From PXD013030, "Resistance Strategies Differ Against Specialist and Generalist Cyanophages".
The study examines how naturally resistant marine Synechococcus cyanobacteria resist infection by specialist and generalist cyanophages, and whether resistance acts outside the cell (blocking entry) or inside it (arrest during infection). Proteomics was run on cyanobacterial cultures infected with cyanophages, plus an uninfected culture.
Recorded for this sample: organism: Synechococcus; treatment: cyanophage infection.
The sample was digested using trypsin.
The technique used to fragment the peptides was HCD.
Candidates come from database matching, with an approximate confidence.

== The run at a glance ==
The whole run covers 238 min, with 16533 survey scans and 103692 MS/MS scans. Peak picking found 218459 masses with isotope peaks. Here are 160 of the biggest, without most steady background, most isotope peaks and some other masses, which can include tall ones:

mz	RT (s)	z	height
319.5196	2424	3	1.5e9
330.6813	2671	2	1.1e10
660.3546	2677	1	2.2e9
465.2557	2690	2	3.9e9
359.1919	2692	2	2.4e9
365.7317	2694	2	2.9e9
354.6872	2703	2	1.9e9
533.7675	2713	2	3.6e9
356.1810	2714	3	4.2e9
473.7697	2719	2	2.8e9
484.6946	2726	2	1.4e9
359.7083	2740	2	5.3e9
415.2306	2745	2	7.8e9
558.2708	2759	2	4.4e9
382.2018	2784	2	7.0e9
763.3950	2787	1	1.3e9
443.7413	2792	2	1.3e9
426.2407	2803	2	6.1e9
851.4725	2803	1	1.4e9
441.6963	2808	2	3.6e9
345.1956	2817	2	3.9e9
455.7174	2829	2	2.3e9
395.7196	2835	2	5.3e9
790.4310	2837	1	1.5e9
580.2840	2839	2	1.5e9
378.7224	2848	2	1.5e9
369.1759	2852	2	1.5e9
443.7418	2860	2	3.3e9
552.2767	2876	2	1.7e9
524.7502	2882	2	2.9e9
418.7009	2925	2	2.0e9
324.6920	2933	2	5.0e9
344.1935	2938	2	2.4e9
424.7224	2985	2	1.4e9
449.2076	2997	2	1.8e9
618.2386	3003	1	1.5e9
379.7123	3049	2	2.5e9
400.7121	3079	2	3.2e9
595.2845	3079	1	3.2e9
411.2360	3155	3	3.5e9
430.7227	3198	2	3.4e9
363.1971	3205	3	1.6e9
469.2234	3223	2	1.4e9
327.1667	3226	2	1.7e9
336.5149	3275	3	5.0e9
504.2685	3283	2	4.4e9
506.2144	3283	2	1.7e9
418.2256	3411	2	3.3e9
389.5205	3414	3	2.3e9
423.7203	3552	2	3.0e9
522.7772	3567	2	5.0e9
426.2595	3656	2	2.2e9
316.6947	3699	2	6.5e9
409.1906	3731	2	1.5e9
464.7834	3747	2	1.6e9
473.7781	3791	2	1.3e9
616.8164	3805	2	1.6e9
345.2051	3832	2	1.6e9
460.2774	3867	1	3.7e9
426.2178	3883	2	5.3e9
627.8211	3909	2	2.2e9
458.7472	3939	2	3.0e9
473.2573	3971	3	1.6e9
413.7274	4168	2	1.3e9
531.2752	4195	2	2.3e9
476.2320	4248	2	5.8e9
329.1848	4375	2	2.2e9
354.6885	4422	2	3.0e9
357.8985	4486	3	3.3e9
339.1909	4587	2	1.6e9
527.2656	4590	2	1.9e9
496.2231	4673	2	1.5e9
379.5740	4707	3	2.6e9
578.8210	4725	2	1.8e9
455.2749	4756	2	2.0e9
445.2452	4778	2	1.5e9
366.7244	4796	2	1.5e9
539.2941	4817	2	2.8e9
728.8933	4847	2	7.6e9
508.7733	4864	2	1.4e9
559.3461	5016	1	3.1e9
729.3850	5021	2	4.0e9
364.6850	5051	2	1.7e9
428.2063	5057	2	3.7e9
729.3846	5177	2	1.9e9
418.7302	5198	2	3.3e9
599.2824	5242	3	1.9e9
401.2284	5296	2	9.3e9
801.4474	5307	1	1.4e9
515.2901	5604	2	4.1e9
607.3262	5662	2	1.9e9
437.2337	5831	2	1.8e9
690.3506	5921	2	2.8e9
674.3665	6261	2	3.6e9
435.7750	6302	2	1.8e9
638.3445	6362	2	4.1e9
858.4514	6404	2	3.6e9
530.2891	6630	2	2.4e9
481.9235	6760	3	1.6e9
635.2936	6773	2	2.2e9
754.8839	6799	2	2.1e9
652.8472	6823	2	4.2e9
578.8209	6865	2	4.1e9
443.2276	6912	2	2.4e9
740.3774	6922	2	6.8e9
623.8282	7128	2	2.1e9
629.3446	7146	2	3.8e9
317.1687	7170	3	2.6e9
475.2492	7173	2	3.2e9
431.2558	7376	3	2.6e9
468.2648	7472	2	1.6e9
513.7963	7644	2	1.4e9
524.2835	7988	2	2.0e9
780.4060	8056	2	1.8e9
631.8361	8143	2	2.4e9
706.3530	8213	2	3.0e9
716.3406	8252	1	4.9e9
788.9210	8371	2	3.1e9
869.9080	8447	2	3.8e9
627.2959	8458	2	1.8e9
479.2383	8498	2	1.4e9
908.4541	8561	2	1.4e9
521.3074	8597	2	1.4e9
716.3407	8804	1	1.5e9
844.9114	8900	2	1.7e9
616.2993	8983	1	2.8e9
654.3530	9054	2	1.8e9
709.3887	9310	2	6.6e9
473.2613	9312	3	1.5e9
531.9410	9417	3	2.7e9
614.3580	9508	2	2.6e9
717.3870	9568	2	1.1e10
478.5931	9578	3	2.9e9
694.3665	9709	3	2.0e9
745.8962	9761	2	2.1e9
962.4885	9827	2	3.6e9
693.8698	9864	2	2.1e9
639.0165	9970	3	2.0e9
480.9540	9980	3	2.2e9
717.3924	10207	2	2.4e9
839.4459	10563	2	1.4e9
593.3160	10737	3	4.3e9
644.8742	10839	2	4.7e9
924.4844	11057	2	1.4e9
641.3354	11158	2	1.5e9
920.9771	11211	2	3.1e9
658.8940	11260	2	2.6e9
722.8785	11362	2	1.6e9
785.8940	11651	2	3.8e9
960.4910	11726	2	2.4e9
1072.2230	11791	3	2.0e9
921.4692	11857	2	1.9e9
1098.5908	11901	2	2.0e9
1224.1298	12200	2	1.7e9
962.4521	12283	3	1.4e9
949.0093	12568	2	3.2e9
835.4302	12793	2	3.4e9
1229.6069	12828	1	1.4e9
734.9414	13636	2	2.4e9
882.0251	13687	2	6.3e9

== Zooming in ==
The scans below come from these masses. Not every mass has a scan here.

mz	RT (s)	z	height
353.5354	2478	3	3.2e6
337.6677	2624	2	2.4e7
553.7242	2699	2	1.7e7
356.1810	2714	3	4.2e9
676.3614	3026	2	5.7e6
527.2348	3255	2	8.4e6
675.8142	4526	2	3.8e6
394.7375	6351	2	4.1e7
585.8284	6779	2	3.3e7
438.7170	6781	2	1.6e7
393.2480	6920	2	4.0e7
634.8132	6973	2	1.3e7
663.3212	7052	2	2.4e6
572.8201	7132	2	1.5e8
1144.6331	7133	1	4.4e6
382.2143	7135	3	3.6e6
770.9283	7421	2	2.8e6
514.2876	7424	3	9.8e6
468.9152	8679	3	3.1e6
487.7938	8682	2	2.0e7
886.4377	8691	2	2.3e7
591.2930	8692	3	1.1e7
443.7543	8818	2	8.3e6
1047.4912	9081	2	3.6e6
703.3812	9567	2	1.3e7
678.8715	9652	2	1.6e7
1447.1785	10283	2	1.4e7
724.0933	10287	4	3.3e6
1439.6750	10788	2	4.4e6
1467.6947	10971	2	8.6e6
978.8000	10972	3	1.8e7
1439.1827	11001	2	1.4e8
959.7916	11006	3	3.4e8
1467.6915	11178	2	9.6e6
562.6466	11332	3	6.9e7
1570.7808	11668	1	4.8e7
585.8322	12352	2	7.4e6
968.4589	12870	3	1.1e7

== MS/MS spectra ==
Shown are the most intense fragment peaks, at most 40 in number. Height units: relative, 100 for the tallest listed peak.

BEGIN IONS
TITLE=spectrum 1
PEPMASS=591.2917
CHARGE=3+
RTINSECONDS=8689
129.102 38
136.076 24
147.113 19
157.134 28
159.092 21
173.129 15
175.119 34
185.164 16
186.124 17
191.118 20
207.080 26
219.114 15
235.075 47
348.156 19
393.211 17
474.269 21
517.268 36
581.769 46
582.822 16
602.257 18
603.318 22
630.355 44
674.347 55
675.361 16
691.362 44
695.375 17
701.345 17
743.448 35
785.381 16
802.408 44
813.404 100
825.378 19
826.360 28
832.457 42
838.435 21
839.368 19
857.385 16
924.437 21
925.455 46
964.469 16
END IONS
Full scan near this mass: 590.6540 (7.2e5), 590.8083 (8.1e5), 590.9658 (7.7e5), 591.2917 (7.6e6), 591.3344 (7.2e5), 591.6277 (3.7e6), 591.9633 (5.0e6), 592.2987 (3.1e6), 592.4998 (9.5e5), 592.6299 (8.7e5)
Best hit: LVC[+57.0215]NDPASIQAELADR
Confidence in the match: 0.90
Next best: none in contention
Annotated peaks: 175.119 y1 | 185.164 a2 | 474.269 y4 | 602.257 b5 | 603.318 y5 | 674.347 y6 | 785.381 y7-NH3 | 802.408 y7 | 839.368 b8-H2O | 857.385 b8

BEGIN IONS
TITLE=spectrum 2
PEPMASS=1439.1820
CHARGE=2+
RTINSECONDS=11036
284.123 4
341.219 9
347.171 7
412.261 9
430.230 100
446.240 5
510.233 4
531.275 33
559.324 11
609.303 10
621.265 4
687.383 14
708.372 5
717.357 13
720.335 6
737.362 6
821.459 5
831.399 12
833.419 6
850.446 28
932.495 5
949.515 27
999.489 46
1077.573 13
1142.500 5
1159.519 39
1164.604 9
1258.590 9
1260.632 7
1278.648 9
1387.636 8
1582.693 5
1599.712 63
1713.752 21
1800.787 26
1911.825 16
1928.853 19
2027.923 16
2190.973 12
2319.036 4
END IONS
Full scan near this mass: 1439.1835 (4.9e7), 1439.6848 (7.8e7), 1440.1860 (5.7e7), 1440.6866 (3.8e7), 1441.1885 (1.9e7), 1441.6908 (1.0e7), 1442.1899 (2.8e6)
Best hit: VLQAFQYVQSNPDEVC[+57.0215]PANWTPGEK
Confidence in the match: 0.99
Next best: none in contention
Annotated peaks: 284.123 internal PGE | 341.219 b3 | 347.171 internal QAF | 430.230 y4 | 510.233 internal AFQY | 531.275 y5 | 559.324 b5 | 687.383 b6 | 717.357 y6 | 831.399 y7 | 833.419 b7-NH3 | 850.446 b7 | 932.495 b8-NH3 | 949.515 b8 | 999.489 y9 | 1077.573 b9 | 1142.500 y10-NH3 | 1159.519 y10 | 1164.604 b10 | 1258.590 y11 | 1260.632 b11-H2O | 1278.648 b11 | 1387.636 y12 | 1582.693 y14-NH3 | 1599.712 y14 | 1713.752 y15 | 1800.787 y16 | 1911.825 y17-NH3 | 1928.853 y17 | 2027.923 y18 | 2190.973 y19 | 2319.036 y20

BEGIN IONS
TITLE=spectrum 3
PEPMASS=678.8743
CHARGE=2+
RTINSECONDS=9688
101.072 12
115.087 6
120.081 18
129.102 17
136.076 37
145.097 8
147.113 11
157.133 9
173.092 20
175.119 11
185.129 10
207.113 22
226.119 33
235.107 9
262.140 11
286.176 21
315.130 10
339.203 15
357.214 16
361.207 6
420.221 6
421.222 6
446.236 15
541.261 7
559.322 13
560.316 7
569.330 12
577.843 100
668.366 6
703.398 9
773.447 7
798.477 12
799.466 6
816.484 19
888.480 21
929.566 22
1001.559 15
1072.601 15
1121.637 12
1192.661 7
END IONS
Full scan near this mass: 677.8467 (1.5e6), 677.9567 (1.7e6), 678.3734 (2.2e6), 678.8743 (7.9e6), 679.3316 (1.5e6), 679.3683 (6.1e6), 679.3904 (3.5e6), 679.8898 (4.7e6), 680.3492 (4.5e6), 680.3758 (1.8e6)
Best hit: SDPQLLQTLVDK
Confidence in the match: 0.99
Next best: none in contention
Annotated peaks: 101.072 immonium Q | 129.102 y1-H2O | 147.113 y1 | 262.140 y2 | 339.203 internal PQL | 361.207 y3 | 541.261 b5 | 569.330 y10-NH3²⁺ | 577.843 y10²⁺ | 703.398 y6 | 798.477 y7-H2O | 816.484 y7 | 929.566 y8

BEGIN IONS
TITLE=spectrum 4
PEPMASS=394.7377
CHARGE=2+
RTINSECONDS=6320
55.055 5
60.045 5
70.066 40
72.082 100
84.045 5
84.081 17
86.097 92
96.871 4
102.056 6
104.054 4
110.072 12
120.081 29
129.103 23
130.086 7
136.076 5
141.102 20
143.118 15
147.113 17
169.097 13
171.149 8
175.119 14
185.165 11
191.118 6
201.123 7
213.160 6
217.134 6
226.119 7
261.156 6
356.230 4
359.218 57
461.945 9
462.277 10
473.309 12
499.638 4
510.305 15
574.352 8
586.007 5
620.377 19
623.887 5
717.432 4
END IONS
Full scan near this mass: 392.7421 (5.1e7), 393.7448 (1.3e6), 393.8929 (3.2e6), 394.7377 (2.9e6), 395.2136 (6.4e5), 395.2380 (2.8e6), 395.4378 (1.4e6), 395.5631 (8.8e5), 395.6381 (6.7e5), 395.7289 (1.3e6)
Best hit: APFGGVIK
Confidence in the match: 0.95
Next best: none in contention
Annotated peaks: 70.066 immonium P | 72.082 immonium V | 84.081 immonium K-NH3 | 86.097 immonium L/I | 120.081 immonium F | 129.103 y1-H2O | 130.086 y1-NH3 | 141.102 a2 | 147.113 y1 | 169.097 b2 | 185.165 internal VI-CO | 213.160 internal VI | 359.218 y7²⁺ | 473.309 y5 | 620.377 y6 | 717.432 y7

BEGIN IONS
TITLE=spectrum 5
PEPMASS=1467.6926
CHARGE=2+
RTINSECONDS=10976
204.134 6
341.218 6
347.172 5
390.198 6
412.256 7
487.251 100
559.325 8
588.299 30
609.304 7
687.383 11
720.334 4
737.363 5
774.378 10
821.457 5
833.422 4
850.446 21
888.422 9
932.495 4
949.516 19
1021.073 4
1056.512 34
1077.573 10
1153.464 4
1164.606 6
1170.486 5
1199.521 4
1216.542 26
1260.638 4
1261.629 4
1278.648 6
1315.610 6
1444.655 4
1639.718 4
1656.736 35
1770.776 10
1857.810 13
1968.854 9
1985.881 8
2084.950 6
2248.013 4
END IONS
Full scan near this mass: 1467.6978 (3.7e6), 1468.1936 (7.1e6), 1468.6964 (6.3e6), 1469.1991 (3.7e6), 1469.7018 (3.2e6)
Relative to scan 2, the neutral mass is about 57.02 Da heavier. The peaks in common include scan 2's b3, b5, b6, b7, b8, b9, b10 and b11. Shifted by that mass: scan 2's y4 to 487.251, y5 to 588.299, y6 to 774.378, y7 to 888.422, y9 to 1056.512.
Best hit: VLQAFQYVQSNPDEVC[+57.0215]PANWTPGEK[+57.0215]
Confidence in the match: 0.65
Next best: VLQAFQYVQSNPDEVC[+57.0215]PANWTPGE[+57.0215]K [0.10]
Same sequence; the site is what is uncertain.
Annotated peaks for the leading candidate: 204.134 y1 | 341.218 b3 | 347.172 internal QAF | 390.198 y3 | 412.256 b4 | 487.251 y4 | 559.325 b5 | 588.299 y5 | 687.383 b6 | 774.378 y6 | 833.422 b7-NH3 | 850.446 b7 | 888.422 y7 | 932.495 b8-NH3 | 949.516 b8 | 1056.512 y9 | 1077.573 b9 | 1164.606 b10 | 1199.521 y10-NH3 | 1216.542 y10 | 1260.638 b11-H2O | 1261.629 b11-NH3 | 1278.648 b11 | 1315.610 y11 | 1444.655 y12 | 1639.718 y14-NH3 | 1656.736 y14 | 1770.776 y15 | 1857.810 y16 | 1968.854 y17-NH3 | 1985.881 y17 | 2084.950 y18 | 2248.013 y19

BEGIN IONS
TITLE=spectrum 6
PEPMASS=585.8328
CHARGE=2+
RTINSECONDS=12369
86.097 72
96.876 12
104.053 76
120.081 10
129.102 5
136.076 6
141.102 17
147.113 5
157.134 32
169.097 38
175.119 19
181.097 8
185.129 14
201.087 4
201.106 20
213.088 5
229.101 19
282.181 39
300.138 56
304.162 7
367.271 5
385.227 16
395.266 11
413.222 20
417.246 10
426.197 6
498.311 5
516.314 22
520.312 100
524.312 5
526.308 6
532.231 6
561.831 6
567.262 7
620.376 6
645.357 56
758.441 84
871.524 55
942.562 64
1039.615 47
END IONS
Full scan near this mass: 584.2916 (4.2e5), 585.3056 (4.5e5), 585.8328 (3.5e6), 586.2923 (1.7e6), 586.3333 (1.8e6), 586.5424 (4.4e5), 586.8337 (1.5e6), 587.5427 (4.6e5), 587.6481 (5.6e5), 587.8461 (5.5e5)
Best hit: MPALLEVLER
Confidence in the match: 0.99
Next best: none in contention
Annotated peaks: 86.097 immonium L/I | 104.053 immonium M | 141.102 internal PA-CO | 157.134 internal AL-CO | 169.097 internal PA | 175.119 y1 | 185.129 internal AL | 201.106 a2 | 229.101 b2 | 282.181 internal PAL | 300.138 b3 | 304.162 y2 | 385.227 a4 | 395.266 internal PALL | 413.222 b4 | 417.246 y3 | 498.311 a5 | 516.314 y4 | 520.312 y9²⁺ | 526.308 b5 | 645.357 y5 | 758.441 y6 | 871.524 y7 | 942.562 y8 | 1039.615 y9

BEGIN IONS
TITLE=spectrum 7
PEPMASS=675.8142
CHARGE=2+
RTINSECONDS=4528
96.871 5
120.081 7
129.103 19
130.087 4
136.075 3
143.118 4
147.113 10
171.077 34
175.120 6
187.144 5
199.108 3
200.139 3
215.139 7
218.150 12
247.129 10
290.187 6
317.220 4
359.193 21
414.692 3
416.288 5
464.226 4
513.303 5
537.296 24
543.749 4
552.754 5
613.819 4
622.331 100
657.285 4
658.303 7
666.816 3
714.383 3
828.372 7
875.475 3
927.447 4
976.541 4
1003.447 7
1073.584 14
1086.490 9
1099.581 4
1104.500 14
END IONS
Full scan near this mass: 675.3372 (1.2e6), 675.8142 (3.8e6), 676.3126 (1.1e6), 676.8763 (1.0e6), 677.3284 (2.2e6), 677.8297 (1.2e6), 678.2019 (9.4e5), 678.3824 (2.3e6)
Best hit: KIEAAGGSC[+57.0215]ETLD
Confidence in the match: 0.85
Next best: none in contention
Annotated peaks: 247.129 y2 | 513.303 b5 | 543.749 b11-H2O²⁺ | 552.754 b11²⁺ | 666.816 precursor-H2O²⁺ | 714.383 b8 | 1003.447 b10 | 1086.490 b11-H2O | 1104.500 b11

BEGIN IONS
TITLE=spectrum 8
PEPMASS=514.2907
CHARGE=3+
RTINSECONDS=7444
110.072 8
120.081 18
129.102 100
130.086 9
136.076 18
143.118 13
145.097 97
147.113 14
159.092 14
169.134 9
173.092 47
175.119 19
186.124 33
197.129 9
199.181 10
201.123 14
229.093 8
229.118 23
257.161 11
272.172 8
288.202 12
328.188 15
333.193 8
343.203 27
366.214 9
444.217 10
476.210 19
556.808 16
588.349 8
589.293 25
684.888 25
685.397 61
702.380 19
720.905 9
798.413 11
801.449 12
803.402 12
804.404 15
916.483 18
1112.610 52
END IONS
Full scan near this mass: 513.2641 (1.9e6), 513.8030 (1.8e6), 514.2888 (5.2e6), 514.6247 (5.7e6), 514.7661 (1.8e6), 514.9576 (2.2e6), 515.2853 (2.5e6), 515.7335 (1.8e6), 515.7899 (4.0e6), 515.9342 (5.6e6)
Best hit: TAAGKPVLNQDLWK
Confidence in the match: 0.90
Next best: none in contention
Annotated peaks: 129.102 y1-H2O | 130.086 y1-NH3 | 145.097 a2 | 147.113 y1 | 159.092 immonium W | 173.092 b2 | 257.161 internal AGK | 333.193 y2 | 556.808 y9²⁺ | 684.888 y12²⁺ | 803.402 y6 | 916.483 y7 | 1112.610 y9

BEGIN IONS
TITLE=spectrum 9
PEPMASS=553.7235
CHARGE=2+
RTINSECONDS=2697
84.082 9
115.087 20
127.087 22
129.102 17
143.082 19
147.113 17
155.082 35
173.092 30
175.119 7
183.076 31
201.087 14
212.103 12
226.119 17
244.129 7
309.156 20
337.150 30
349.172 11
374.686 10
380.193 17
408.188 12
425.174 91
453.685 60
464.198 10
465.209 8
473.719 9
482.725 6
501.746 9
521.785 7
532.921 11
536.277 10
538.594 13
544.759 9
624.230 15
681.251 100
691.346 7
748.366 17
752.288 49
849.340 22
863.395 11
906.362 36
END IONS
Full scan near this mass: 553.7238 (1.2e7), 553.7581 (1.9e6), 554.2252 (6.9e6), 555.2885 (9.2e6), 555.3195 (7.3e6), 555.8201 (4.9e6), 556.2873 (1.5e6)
Best hit: EAGPAGC[+57.0215]DSDK
Confidence in the match: 0.99
Next best: none in contention
Annotated peaks: 84.082 immonium K-NH3 | 127.087 internal GP-CO | 129.102 y1-H2O | 147.113 y1 | 155.082 internal GP | 173.092 a2 | 183.076 b2-H2O | 201.087 b2 | 226.119 internal AGP | 244.129 y2-H2O | 337.150 b4-H2O | 349.172 y3 | 408.188 b5-H2O | 425.174 y8²⁺ | 453.685 y9²⁺ | 464.198 y4 | 465.209 b6-H2O | 624.230 y5 | 681.251 y6 | 752.288 y7 | 849.340 y8 | 906.362 y9

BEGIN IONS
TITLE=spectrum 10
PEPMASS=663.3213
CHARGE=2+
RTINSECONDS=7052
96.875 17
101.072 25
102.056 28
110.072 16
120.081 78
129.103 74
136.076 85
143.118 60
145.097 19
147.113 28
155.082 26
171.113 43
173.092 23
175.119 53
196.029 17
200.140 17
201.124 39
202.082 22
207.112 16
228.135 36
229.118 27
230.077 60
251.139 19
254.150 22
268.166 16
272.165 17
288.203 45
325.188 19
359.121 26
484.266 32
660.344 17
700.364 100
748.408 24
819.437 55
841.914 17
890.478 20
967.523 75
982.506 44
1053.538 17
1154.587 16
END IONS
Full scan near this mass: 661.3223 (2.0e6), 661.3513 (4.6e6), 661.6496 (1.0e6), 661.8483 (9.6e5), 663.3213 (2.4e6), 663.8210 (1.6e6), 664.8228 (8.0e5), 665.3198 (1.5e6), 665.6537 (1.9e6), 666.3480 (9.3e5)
Best hit: [+57.0215]-GDEPGLPEADIR
Confidence in the match: 0.30
Next best: GD[+57.0215]EPGLPEADIR [0.05]
Same sequence; the site is what is uncertain.
Annotated peaks for the leading candidate: 102.056 immonium E | 175.119 y1 | 202.082 a2 | 230.077 b2 | 268.166 internal PGL | 288.203 y2 | 359.121 b3 | 484.266 y9²⁺ | 700.364 y6 | 967.523 y9

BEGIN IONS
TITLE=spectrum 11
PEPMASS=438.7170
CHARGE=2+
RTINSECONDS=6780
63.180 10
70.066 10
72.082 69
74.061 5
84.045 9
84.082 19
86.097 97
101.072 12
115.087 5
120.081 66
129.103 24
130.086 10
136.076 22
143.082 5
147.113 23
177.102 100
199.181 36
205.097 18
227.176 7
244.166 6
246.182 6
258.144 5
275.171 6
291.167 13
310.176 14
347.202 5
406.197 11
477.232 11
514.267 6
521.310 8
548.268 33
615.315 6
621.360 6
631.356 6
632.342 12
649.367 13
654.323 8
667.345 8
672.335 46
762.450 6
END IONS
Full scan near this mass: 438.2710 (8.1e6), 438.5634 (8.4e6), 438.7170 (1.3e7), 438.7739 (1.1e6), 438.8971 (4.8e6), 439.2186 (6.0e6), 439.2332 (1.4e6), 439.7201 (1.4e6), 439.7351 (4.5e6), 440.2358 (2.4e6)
Best hit: GFGTGFYK
Confidence in the match: 0.99
Next best: none in contention
Annotated peaks: 74.061 immonium T | 84.082 immonium K-NH3 | 120.081 immonium F | 129.103 y1-H2O | 130.086 y1-NH3 | 136.076 immonium Y | 147.113 y1 | 177.102 a2 | 205.097 b2 | 310.176 y2 | 514.267 y4 | 615.315 y5 | 654.323 y6-H2O | 672.335 y6

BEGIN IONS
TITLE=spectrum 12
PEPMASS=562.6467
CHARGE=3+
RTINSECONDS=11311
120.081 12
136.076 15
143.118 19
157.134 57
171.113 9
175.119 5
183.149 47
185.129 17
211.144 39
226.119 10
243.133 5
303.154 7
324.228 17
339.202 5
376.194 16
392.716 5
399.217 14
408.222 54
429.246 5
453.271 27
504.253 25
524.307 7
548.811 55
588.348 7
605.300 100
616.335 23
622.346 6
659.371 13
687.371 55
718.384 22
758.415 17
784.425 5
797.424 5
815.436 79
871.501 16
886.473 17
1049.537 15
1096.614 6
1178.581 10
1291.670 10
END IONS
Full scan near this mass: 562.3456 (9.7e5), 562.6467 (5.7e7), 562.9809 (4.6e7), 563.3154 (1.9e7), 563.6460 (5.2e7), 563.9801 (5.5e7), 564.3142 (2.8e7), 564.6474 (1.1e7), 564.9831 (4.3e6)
Best hit: AIPLLEYAPITQNSR
Confidence in the match: 0.99
Next best: none in contention
Annotated peaks: 136.076 immonium Y | 157.134 a2 | 175.119 y1 | 183.149 internal IP-CO | 185.129 b2 | 211.144 internal IP | 243.133 internal LE | 303.154 y5²⁺ | 324.228 internal IPL | 376.194 y3 | 399.217 y7-H2O²⁺ | 408.222 y7²⁺ | 453.271 internal PLLE | 504.253 y4 | 605.300 y5 | 616.335 internal PLLEY | 687.371 internal PLLEYA | 718.384 y6 | 797.424 y7-H2O | 815.436 y7 | 886.473 y8 | 1049.537 y9 | 1178.581 y10 | 1291.670 y11

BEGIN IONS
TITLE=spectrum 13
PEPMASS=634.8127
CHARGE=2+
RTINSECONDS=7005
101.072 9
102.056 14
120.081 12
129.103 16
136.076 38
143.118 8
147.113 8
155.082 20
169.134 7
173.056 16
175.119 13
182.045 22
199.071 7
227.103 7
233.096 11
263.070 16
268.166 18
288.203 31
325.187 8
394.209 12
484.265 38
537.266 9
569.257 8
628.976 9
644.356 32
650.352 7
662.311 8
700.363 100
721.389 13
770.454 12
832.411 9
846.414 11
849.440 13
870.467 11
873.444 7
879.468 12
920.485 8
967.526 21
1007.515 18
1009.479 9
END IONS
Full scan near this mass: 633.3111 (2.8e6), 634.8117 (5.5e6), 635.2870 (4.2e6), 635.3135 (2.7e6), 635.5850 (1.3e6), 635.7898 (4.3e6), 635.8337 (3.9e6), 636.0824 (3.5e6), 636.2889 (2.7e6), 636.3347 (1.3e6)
Best hit: GDEPGLPEADIR
Confidence in the match: 0.99
Next best: none in contention
Annotated peaks: 102.056 immonium E | 173.056 b2 | 175.119 y1 | 268.166 internal PGL | 288.203 y2 | 484.265 y9²⁺ | 569.257 b6 | 700.363 y6 | 870.467 y8 | 967.526 y9
Likely co-fragmented peptide: DM[+15.9949]SAQALNEFK (2+, m/z 635.29): 147.113 y1 | 263.070 b2 | 537.266 y4 | 650.352 y5 | 721.389 y6 | 920.485 y8 | 1007.515 y9

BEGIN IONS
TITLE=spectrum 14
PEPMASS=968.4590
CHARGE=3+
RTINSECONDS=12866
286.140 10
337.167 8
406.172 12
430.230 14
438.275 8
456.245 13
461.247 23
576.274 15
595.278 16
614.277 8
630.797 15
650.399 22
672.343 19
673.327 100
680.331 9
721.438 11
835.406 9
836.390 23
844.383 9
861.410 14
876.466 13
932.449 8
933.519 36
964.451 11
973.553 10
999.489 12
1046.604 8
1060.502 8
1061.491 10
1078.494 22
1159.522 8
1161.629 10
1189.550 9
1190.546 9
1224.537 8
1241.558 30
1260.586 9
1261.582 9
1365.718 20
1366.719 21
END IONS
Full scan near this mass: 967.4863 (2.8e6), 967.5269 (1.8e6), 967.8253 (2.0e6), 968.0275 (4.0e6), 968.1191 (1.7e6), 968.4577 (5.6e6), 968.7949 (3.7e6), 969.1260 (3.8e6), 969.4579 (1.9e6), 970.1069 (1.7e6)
Best hit: [+26.0157]-VLQAFQYVQSNPDEVC[+57.0215]PANWTPGEK
Confidence in the match: 0.35
Next best: none in contention
Annotated peaks: 430.230 y4 | 438.275 b4 | 876.466 b7 | 999.489 y9 | 1159.522 y10 | 1224.537 y21-H2O²⁺ | 1241.558 y11-NH3

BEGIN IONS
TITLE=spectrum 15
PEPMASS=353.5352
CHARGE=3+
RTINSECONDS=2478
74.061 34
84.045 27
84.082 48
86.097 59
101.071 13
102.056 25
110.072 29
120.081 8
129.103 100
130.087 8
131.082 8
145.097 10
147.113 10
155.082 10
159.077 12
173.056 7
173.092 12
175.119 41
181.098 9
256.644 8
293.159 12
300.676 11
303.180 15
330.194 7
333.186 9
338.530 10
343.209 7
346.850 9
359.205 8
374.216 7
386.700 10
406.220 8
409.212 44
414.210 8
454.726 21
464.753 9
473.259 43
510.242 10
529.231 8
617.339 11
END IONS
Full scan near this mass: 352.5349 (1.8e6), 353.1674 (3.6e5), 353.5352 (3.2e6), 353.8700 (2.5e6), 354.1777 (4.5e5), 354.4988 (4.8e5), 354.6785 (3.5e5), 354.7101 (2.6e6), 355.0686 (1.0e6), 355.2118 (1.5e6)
Best hit: LKAEEK[+57.0215]QR
Confidence in the match: 0.55
Next best: LKAEE[+57.0215]KQR [0.15]
Same sequence; the site is what is uncertain.
Annotated peaks for the leading candidate: 84.045 immonium E-H2O | 84.082 immonium K-NH3 | 86.097 immonium L/I | 101.071 immonium Q | 102.056 immonium E | 175.119 y1 | 303.180 y2 | 409.212 y6²⁺ | 464.753 y7-NH3²⁺ | 473.259 y7²⁺ | 617.339 y4

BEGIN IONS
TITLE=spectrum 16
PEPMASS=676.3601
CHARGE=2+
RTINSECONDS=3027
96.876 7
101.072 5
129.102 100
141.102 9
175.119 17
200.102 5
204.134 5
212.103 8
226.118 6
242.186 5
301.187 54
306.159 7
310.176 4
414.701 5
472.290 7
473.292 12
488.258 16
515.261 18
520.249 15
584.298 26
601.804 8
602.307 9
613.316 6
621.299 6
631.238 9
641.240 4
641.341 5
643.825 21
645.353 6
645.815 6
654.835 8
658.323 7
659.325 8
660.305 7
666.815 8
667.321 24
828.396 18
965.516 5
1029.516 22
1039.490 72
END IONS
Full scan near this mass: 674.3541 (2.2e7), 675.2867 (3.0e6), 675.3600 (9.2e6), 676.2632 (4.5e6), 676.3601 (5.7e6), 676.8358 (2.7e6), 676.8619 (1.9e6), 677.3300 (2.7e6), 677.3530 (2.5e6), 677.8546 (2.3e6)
Best hit: ALKPNPAGN[+0.9840]ANQR
Confidence in the match: 0.90
Next best: none in contention
Annotated peaks: 101.072 immonium Q | 175.119 y1 | 226.118 internal PAG | 414.701 y8²⁺ | 488.258 y4 | 520.249 y10²⁺ | 584.298 y11²⁺ | 660.305 y6 | 828.396 y8 | 1039.490 y10

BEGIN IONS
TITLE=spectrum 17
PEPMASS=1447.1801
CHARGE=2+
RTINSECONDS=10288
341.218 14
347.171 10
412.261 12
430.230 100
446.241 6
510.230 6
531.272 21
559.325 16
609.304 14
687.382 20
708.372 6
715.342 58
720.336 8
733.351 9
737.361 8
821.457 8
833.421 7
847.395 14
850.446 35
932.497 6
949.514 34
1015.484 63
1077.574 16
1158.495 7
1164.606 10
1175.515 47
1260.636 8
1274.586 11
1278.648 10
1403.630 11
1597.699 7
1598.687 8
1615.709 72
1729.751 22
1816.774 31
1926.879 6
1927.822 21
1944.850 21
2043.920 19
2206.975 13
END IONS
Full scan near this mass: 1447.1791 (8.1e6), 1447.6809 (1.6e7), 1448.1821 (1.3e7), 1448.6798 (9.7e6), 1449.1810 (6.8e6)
Relative to scan 2, the neutral mass is about 16.00 Da heavier. Recurring here: scan 2's b6, b7, b8, b9, b10, b11, y4 and y5. Moved by the same mass: scan 2's y6 to 733.351, y7 to 847.395, y9 to 1015.484, y10 to 1175.515, y11 to 1274.586.
Best hit: VLQAFQYVQSNPDEVC[+57.0215]PANW[+15.9949]TPGEK
Confidence in the match: 0.90
Next best: none in contention
Annotated peaks: 341.218 b3 | 347.171 internal QAF | 430.230 y4 | 531.272 y5 | 559.325 b5 | 687.382 b6 | 715.342 y6-H2O | 733.351 y6 | 833.421 b7-NH3 | 847.395 y7 | 850.446 b7 | 949.514 b8 | 1015.484 y9 | 1077.574 b9 | 1158.495 y10-NH3 | 1164.606 b10 | 1175.515 y10 | 1260.636 b11-H2O | 1274.586 y11 | 1278.648 b11 | 1403.630 y12 | 1597.699 y14-H2O | 1598.687 y14-NH3 | 1615.709 y14 | 1729.751 y15 | 1816.774 y16 | 1927.822 y17-NH3 | 1944.850 y17 | 2043.920 y18 | 2206.975 y19

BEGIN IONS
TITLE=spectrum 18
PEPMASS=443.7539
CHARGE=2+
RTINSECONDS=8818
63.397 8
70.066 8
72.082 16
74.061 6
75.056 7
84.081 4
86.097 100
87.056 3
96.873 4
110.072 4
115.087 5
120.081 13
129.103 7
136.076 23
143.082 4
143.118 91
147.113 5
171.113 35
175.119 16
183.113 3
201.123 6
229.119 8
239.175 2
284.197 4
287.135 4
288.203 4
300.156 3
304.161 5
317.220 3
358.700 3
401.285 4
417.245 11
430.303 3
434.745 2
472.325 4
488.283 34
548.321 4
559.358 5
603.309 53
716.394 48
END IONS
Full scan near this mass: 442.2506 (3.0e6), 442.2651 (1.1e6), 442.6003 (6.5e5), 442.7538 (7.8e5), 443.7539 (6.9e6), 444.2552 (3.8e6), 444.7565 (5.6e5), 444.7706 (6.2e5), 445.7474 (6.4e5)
Best hit: GILDAIER
Confidence in the match: 0.99
Next best: none in contention
Annotated peaks: 86.097 immonium L/I | 143.118 a2 | 171.113 b2 | 175.119 y1 | 201.123 internal LD-CO | 229.119 internal LD | 284.197 b3 | 287.135 y2-NH3 | 300.156 internal LDA | 304.161 y2 | 358.700 y6²⁺ | 417.245 y3 | 434.745 precursor-H2O²⁺ | 488.283 y4 | 603.309 y5 | 716.394 y6

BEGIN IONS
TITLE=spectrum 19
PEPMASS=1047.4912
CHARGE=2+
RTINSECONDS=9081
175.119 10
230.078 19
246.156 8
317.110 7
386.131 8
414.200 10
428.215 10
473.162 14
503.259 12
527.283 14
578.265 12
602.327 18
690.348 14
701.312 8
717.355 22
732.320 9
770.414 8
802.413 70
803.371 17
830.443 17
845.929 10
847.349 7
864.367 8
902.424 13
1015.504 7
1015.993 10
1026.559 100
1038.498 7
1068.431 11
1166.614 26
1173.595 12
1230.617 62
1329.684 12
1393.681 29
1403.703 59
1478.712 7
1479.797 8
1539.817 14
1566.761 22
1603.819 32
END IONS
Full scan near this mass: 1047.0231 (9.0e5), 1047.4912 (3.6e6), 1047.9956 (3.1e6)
Best hit: NDSSSPLYGM[+15.9949]PVLDVQEAR
Confidence in the match: 0.99
Next best: none in contention
Annotated peaks: 175.119 y1 | 230.078 b2 | 246.156 y2 | 317.110 b3 | 386.131 b4-H2O | 428.215 internal VQEA | 473.162 b5-H2O | 503.259 y4 | 578.265 internal PLYGM[+15.9949] | 602.327 y5 | 701.312 b7 | 717.355 y6 | 770.414 y14-CH4SO²⁺ | 802.413 y14²⁺ | 830.443 y7 | 845.929 y15²⁺ | 847.349 b8-NH3 | 864.367 b8 | 1015.504 precursor-CH4SO²⁺ | 1026.559 y9 | 1038.498 precursor-H2O²⁺ | 1068.431 b10 | 1166.614 y11-CH4SO | 1173.595 y10 | 1230.617 y11 | 1329.684 y12-CH4SO | 1393.681 y12 | 1539.817 y14-CH4SO | 1603.819 y14

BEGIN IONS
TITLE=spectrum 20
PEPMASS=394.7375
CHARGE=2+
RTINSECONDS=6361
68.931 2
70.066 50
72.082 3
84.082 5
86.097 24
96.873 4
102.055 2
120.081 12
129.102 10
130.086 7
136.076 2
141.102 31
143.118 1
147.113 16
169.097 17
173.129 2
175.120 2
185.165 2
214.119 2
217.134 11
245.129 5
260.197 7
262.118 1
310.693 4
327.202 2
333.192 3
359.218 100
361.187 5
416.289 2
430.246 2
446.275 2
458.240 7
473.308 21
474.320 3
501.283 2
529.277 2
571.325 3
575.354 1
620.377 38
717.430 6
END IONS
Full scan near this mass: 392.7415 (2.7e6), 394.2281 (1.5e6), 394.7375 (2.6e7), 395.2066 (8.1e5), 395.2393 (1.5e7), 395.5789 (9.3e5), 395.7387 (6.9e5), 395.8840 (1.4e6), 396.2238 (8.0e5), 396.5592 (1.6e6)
Same precursor as scan 4. Recurring here: that scan's b2, y1, y5, y6, y7 and y7²⁺.
Best hit: APFGGVIK
Confidence in the match: 0.99
Next best: none in contention
Annotated peaks: 70.066 immonium P | 72.082 immonium V | 84.082 immonium K-NH3 | 86.097 immonium L/I | 120.081 immonium F | 129.102 y1-H2O | 130.086 y1-NH3 | 141.102 a2 | 147.113 y1 | 169.097 b2 | 214.119 internal GGV | 217.134 internal PF-CO | 245.129 internal PF | 260.197 y2 | 262.118 internal FGG | 310.693 y6²⁺ | 327.202 internal GGVI | 359.218 y7²⁺ | 361.187 internal FGGV | 416.289 y4 | 458.240 internal PFGGV | 473.308 y5 | 501.283 a6 | 529.277 b6 | 571.325 internal PFGGVI | 620.377 y6 | 717.430 y7

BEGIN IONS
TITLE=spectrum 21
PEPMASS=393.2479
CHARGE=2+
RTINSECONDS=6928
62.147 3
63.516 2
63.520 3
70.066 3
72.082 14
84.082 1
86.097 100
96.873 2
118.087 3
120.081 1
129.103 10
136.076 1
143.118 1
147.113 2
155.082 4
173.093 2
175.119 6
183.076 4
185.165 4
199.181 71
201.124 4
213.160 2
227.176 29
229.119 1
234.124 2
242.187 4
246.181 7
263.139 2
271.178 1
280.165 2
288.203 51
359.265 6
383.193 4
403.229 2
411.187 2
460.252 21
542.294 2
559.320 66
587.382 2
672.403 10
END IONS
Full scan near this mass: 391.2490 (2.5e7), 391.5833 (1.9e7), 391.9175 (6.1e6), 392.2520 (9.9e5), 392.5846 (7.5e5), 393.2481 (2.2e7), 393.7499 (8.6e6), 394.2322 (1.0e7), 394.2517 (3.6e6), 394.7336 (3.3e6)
Best hit: LLVGDLR
Confidence in the match: 0.99
Next best: none in contention
Annotated peaks: 72.082 immonium V | 86.097 immonium L/I | 175.119 y1 | 185.165 internal LV-CO | 199.181 a2 | 201.124 internal DL-CO | 213.160 internal LV | 227.176 b2 | 229.119 internal DL | 271.178 y2-NH3 | 280.165 y5²⁺ | 288.203 y2 | 403.229 y3 | 460.252 y4 | 542.294 y5-NH3 | 559.320 y5 | 672.403 y6

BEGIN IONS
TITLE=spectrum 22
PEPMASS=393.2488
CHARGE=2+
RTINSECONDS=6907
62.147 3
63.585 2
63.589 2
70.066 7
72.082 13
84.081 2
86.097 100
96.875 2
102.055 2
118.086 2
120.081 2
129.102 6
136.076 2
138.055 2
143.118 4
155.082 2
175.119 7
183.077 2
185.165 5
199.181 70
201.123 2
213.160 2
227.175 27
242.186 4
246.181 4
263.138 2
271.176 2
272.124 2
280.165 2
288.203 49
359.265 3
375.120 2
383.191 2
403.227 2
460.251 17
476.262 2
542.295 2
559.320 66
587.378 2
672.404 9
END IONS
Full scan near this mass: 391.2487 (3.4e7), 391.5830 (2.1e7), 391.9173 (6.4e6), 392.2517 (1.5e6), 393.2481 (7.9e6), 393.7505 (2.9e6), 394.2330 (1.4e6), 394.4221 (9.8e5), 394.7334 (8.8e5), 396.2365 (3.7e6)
The same precursor as scan 21 and at about the same time. The peaks in common include scan 21's b2, y1, y2, y3, y4, y5, y5²⁺ and y6.
Best hit: LLVGDLR
Confidence in the match: 0.99
Next best: none in contention
Annotated peaks: 72.082 immonium V | 86.097 immonium L/I | 175.119 y1 | 185.165 internal LV-CO | 199.181 a2 | 213.160 internal LV | 227.175 b2 | 271.176 y2-NH3 | 272.124 internal VGD | 280.165 y5²⁺ | 288.203 y2 | 403.227 y3 | 460.251 y4 | 542.295 y5-NH3 | 559.320 y5 | 672.404 y6

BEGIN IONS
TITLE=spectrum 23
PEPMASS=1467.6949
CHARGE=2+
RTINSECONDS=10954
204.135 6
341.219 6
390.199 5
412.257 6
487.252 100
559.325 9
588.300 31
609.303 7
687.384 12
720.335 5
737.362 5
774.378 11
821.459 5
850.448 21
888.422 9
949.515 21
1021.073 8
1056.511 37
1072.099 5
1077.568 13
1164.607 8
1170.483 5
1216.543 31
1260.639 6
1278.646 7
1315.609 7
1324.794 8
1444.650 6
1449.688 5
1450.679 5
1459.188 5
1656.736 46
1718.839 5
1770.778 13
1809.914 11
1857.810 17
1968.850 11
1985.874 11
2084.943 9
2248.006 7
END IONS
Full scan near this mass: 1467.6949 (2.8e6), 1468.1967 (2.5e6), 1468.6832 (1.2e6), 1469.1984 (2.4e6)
Against scan 2, this peptide measures about 57.03 Da heavier. Recurring here: scan 2's b3, b5, b6, b7, b8, b9, b10 and b11. Shifted by that mass: that scan's y4 to 487.252, y5 to 588.300, y6 to 774.378, y7 to 888.422, y9 to 1056.511.
Best hit: VLQAFQYVQSNPDEVC[+57.0215]PANWTPGEK[+57.0215]
Confidence in the match: 0.60
Next best: VLQAFQYVQSNPDEVC[+57.0215]PANWTPGE[+57.0215]K [0.15]
Same sequence; the site is what is uncertain.
Annotated peaks for the leading candidate: 204.135 y1 | 341.219 b3 | 390.199 y3 | 412.257 b4 | 487.252 y4 | 559.325 b5 | 588.300 y5 | 687.384 b6 | 774.378 y6 | 850.448 b7 | 888.422 y7 | 949.515 b8 | 1056.511 y9 | 1077.568 b9 | 1164.607 b10 | 1216.543 y10 | 1260.639 b11-H2O | 1278.646 b11 | 1315.609 y11 | 1444.650 y12 | 1459.188 precursor-NH3²⁺ | 1656.736 y14 | 1718.839 b15 | 1770.778 y15 | 1857.810 y16 | 1968.850 y17-NH3 | 1985.874 y17 | 2084.943 y18 | 2248.006 y19

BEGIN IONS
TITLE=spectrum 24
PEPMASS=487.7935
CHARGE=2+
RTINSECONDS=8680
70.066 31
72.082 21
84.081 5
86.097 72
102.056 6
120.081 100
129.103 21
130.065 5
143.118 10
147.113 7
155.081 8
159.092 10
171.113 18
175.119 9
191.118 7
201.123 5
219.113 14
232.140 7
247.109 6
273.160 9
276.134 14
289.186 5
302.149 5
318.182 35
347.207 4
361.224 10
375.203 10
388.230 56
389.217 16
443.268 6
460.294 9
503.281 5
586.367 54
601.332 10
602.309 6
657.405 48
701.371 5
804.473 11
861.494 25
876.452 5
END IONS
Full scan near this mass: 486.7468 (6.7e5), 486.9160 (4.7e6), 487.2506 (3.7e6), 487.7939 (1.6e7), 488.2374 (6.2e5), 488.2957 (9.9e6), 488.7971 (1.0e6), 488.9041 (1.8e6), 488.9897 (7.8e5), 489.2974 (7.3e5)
Best hit: LGFAVVGVGR
Confidence in the match: 0.99
Next best: none in contention
Annotated peaks: 72.082 immonium V | 86.097 immonium L/I | 120.081 immonium F | 143.118 a2 | 171.113 b2 | 175.119 y1 | 191.118 internal FA-CO | 219.113 internal FA | 232.140 y2 | 276.134 internal GFA | 318.182 b3 | 361.224 a4 | 375.203 internal GFAV | 388.230 y4 | 389.217 b4 | 586.367 y6 | 657.405 y7 | 804.473 y8 | 861.494 y9

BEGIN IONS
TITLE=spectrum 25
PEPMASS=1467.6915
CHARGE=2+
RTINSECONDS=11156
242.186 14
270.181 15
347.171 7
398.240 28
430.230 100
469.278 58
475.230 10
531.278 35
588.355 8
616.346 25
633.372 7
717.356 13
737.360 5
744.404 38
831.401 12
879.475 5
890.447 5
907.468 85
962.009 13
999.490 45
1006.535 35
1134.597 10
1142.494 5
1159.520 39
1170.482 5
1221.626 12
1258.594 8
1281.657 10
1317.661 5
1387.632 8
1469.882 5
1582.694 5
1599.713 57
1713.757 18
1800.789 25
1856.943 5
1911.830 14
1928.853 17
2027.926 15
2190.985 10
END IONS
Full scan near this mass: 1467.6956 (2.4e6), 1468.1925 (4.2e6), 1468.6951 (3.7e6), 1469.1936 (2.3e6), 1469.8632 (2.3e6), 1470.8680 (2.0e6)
Against scan 2, the neutral mass is about 57.02 Da heavier. Recurring here: that scan's y11, y12, y14, y15, y16, y17, y18 and y19. Moved by the same mass: scan 2's b3 to 398.240, b5 to 616.346, b6 to 744.404, b7 to 907.468, b8 to 1006.535.
Best hit: [+57.0215]-VLQAFQYVQSNPDEVC[+57.0215]PANWTPGEK
Confidence in the match: 0.75
Next best: none in contention
Annotated peaks: 242.186 a2 | 270.181 b2 | 347.171 internal QAF | 398.240 b3 | 430.230 y4 | 469.278 b4 | 475.230 internal QAFQ | 531.278 y5 | 588.355 a5 | 616.346 b5 | 717.356 y6 | 744.404 b6 | 831.401 y7 | 879.475 a7 | 890.447 b7-NH3 | 907.468 b7 | 999.490 y9 | 1006.535 b8 | 1134.597 b9 | 1142.494 y10-NH3 | 1159.520 y10 | 1221.626 b10 | 1258.594 y11 | 1317.661 b11-H2O | 1387.632 y12 | 1582.694 y14-NH3 | 1599.713 y14 | 1713.757 y15 | 1800.789 y16 | 1911.830 y17-NH3 | 1928.853 y17 | 2027.926 y18 | 2190.985 y19

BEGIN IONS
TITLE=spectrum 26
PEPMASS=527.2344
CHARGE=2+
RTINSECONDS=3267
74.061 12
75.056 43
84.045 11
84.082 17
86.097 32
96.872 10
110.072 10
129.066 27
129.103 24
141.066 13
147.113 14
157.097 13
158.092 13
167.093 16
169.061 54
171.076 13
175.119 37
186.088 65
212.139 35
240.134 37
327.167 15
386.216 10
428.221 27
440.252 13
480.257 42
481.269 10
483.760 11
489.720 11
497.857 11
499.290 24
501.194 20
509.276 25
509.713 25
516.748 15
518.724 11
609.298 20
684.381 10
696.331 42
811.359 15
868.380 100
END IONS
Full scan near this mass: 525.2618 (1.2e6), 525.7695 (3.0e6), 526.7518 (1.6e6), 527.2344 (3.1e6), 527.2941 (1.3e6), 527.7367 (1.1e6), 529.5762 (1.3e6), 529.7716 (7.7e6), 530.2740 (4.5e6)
Best hit: GQGDSEGTFR
Confidence in the match: 0.99
Next best: none in contention
Annotated peaks: 74.061 immonium T | 84.045 immonium E-H2O | 158.092 a2 | 169.061 b2-NH3 | 175.119 y1 | 186.088 b2 | 480.257 y4 | 489.720 y9-H2O²⁺ | 518.724 precursor-NH3²⁺ | 609.298 y5 | 696.331 y6 | 811.359 y7 | 868.380 y8

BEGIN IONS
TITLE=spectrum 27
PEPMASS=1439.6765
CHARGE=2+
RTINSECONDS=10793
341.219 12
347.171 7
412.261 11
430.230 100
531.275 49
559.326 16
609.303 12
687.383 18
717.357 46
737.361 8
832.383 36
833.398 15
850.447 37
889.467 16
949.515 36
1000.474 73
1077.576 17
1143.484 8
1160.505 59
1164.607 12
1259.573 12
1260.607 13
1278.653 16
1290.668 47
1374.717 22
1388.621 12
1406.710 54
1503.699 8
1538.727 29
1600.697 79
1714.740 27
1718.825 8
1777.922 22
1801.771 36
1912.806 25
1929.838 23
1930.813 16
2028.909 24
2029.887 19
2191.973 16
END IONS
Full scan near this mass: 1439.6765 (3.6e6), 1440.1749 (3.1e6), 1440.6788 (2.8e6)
Relative to scan 2, the neutral mass is about 0.99 Da heavier. Recurring here: that scan's b7, b8, b9, b10, b11, y4, y5 and y6. Moved by the same mass: that scan's y7 to 832.383, y9 to 1000.474, y10 to 1160.505, y11 to 1259.573, y12 to 1388.621.
Best hit: VLQAFQYVQSNPDEVC[+57.0215]PAN[+0.9840]WTPGEK
Confidence in the match: 0.99
Next best: none in contention
Annotated peaks: 341.219 b3 | 347.171 internal QAF | 430.230 y4 | 531.275 y5 | 559.326 b5 | 687.383 b6 | 717.357 y6 | 832.383 y7 | 850.447 b7 | 949.515 b8 | 1000.474 y9 | 1077.576 b9 | 1143.484 y10-NH3 | 1160.505 y10 | 1164.607 b10 | 1259.573 y11 | 1278.653 b11 | 1388.621 y12 | 1600.697 y14 | 1714.740 y15 | 1718.825 b15 | 1801.771 y16 | 1912.806 y17-NH3 | 1929.838 y17 | 2028.909 y18 | 2191.973 y19

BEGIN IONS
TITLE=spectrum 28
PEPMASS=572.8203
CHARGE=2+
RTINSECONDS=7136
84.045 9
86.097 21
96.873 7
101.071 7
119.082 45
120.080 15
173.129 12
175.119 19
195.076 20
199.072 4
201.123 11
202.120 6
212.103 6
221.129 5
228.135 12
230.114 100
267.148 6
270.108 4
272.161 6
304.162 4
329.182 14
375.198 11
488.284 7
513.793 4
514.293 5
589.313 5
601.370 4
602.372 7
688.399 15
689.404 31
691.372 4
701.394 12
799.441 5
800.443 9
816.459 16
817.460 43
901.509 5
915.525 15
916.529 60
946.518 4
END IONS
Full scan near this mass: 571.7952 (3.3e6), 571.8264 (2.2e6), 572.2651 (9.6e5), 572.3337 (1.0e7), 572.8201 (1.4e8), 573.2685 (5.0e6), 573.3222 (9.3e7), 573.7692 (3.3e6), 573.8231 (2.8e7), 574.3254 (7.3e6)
Best hit: TQVQSLLAER
Confidence in the match: 0.99
Next best: none in contention
Annotated peaks: 84.045 immonium E-H2O | 86.097 immonium L/I | 101.071 immonium Q | 173.129 internal SL-CO | 175.119 y1 | 201.123 internal SL | 202.120 a2 | 212.103 b2-H2O | 228.135 internal QV | 230.114 b2 | 304.162 y2 | 329.182 b3 | 375.198 y3 | 488.284 y4 | 601.370 y5 | 688.399 y6 | 816.459 y7 | 915.525 y8

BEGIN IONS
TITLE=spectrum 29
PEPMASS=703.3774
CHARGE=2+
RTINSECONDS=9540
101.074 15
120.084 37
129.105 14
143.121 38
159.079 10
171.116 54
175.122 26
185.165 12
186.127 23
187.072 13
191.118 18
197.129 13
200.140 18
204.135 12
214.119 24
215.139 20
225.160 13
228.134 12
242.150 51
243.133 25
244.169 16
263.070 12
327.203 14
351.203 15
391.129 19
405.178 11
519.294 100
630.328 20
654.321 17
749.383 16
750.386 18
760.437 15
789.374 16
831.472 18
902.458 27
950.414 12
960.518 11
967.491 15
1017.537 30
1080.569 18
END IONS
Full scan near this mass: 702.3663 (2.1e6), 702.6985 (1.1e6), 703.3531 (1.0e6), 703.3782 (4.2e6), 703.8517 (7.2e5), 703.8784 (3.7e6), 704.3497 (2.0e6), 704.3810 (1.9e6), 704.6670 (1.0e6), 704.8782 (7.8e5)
Best hit: no reliable match

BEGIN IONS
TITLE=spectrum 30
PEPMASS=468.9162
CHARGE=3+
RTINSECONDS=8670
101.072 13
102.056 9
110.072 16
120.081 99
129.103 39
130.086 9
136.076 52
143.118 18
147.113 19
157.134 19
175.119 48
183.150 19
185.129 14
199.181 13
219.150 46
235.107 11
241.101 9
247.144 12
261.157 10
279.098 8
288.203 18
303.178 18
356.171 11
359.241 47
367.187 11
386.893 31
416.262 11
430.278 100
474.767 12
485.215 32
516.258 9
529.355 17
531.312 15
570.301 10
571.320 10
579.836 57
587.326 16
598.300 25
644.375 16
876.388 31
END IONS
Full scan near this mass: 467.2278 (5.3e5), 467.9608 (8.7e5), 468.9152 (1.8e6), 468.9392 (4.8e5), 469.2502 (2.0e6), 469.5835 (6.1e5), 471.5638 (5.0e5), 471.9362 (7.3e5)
Best hit: AFHEIYDVAALR
Confidence in the match: 0.99
Next best: none in contention
Annotated peaks: 102.056 immonium E | 110.072 immonium H | 120.081 immonium F | 136.076 immonium Y | 157.134 internal AL-CO | 175.119 y1 | 185.129 internal AL | 279.098 internal YD | 288.203 y2 | 356.171 b3 | 359.241 y3 | 430.278 y4 | 485.215 b4 | 570.301 a5 | 598.300 b5 | 644.375 y6 | 876.388 b7

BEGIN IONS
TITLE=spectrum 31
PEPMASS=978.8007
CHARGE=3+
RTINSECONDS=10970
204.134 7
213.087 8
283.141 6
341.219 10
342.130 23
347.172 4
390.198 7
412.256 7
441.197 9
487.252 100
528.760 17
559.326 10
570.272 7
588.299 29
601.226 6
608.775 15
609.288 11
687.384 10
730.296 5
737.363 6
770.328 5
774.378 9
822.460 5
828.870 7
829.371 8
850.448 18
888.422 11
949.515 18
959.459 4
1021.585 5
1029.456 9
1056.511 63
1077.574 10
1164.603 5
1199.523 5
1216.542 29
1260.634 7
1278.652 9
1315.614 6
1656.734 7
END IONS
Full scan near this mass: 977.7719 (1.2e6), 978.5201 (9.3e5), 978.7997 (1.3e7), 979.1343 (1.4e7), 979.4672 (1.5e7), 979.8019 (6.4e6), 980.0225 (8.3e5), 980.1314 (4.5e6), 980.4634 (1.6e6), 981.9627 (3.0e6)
Against scan 2, the neutral mass is about 57.03 Da heavier. The peaks in common include scan 2's b3, b5, b6, b7, b8, b9, b10 and b11. Moved by the same mass: scan 2's y4 to 487.252, y5 to 588.299, y6 to 774.378, y7 to 888.422, y9 to 1056.511.
Best hit: VLQAFQYVQSNPDEVC[+57.0215]PANWTPGEK[+57.0215]
Confidence in the match: 0.60
Next best: VLQAFQYVQSNPDEVC[+57.0215]PANWTPGE[+57.0215]K [0.15]
Same sequence; the site is what is uncertain.
Annotated peaks for the leading candidate: 204.134 y1 | 213.087 internal PD | 283.141 internal PAN | 341.219 b3 | 342.130 internal PDE | 347.172 internal QAF | 390.198 y3 | 412.256 b4 | 441.197 internal PDEV | 487.252 y4 | 528.760 y9²⁺ | 559.326 b5 | 570.272 internal PANWT | 588.299 y5 | 601.226 internal PDEVC[+57.0215] | 608.775 y10²⁺ | 687.384 b6 | 774.378 y6 | 828.870 y14²⁺ | 829.371 y14²⁺ iso1 | 850.448 b7 | 888.422 y7 | 949.515 b8 | 959.459 y8 | 1056.511 y9 | 1077.574 b9 | 1164.603 b10 | 1199.523 y10-NH3 | 1216.542 y10 | 1260.634 b11-H2O | 1278.652 b11 | 1315.614 y11 | 1656.734 y14

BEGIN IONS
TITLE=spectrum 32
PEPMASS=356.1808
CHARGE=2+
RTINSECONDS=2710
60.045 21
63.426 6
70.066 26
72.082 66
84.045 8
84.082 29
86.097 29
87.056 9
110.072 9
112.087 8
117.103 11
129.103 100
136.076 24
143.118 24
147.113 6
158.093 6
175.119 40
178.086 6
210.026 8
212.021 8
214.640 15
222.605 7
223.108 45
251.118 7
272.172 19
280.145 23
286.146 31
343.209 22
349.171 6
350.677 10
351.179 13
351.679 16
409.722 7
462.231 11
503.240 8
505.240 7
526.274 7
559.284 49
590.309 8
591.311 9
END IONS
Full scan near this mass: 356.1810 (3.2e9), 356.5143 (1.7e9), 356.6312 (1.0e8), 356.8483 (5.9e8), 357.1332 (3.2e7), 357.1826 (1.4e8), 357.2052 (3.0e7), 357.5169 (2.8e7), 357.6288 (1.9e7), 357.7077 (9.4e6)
Best hit: no reliable match

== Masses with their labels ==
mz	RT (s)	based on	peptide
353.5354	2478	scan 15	LKAEEK[+57.0215]QR (uncertain)
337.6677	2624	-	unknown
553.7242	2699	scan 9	EAGPAGC[+57.0215]DSDK
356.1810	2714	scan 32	unknown
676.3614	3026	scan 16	ALKPNPAGN[+0.9840]ANQR
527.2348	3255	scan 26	GQGDSEGTFR
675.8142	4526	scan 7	KIEAAGGSC[+57.0215]ETLD
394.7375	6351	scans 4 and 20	APFGGVIK
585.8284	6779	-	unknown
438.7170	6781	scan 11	GFGTGFYK
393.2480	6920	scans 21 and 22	LLVGDLR
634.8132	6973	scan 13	GDEPGLPEADIR
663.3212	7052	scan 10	[+57.0215]-GDEPGLPEADIR (only a guess)
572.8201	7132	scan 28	TQVQSLLAER
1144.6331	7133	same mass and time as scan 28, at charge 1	TQVQSLLAER
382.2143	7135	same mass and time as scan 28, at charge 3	TQVQSLLAER
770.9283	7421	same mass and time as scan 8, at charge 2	TAAGKPVLNQDLWK
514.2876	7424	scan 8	TAAGKPVLNQDLWK
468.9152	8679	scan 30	AFHEIYDVAALR
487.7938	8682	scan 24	LGFAVVGVGR
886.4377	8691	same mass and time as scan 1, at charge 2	LVC[+57.0215]NDPASIQAELADR
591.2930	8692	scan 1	LVC[+57.0215]NDPASIQAELADR
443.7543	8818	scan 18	GILDAIER
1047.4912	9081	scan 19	NDSSSPLYGM[+15.9949]PVLDVQEAR
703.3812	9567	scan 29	unknown
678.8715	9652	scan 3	SDPQLLQTLVDK
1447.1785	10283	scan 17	VLQAFQYVQSNPDEVC[+57.0215]PANW[+15.9949]TPGEK
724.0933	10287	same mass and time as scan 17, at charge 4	VLQAFQYVQSNPDEVC[+57.0215]PANW[+15.9949]TPGEK
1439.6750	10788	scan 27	VLQAFQYVQSNPDEVC[+57.0215]PAN[+0.9840]WTPGEK
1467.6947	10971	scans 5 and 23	VLQAFQYVQSNPDEVC[+57.0215]PANWTPGEK[+57.0215] (uncertain)
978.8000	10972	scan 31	VLQAFQYVQSNPDEVC[+57.0215]PANWTPGEK[+57.0215] (uncertain)
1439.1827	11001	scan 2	VLQAFQYVQSNPDEVC[+57.0215]PANWTPGEK
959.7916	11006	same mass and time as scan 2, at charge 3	VLQAFQYVQSNPDEVC[+57.0215]PANWTPGEK
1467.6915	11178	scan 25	[+57.0215]-VLQAFQYVQSNPDEVC[+57.0215]PANWTPGEK (uncertain)
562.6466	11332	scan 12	AIPLLEYAPITQNSR
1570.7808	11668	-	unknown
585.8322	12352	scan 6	MPALLEVLER
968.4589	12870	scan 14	[+26.0157]-VLQAFQYVQSNPDEVC[+57.0215]PANWTPGEK (only a guess)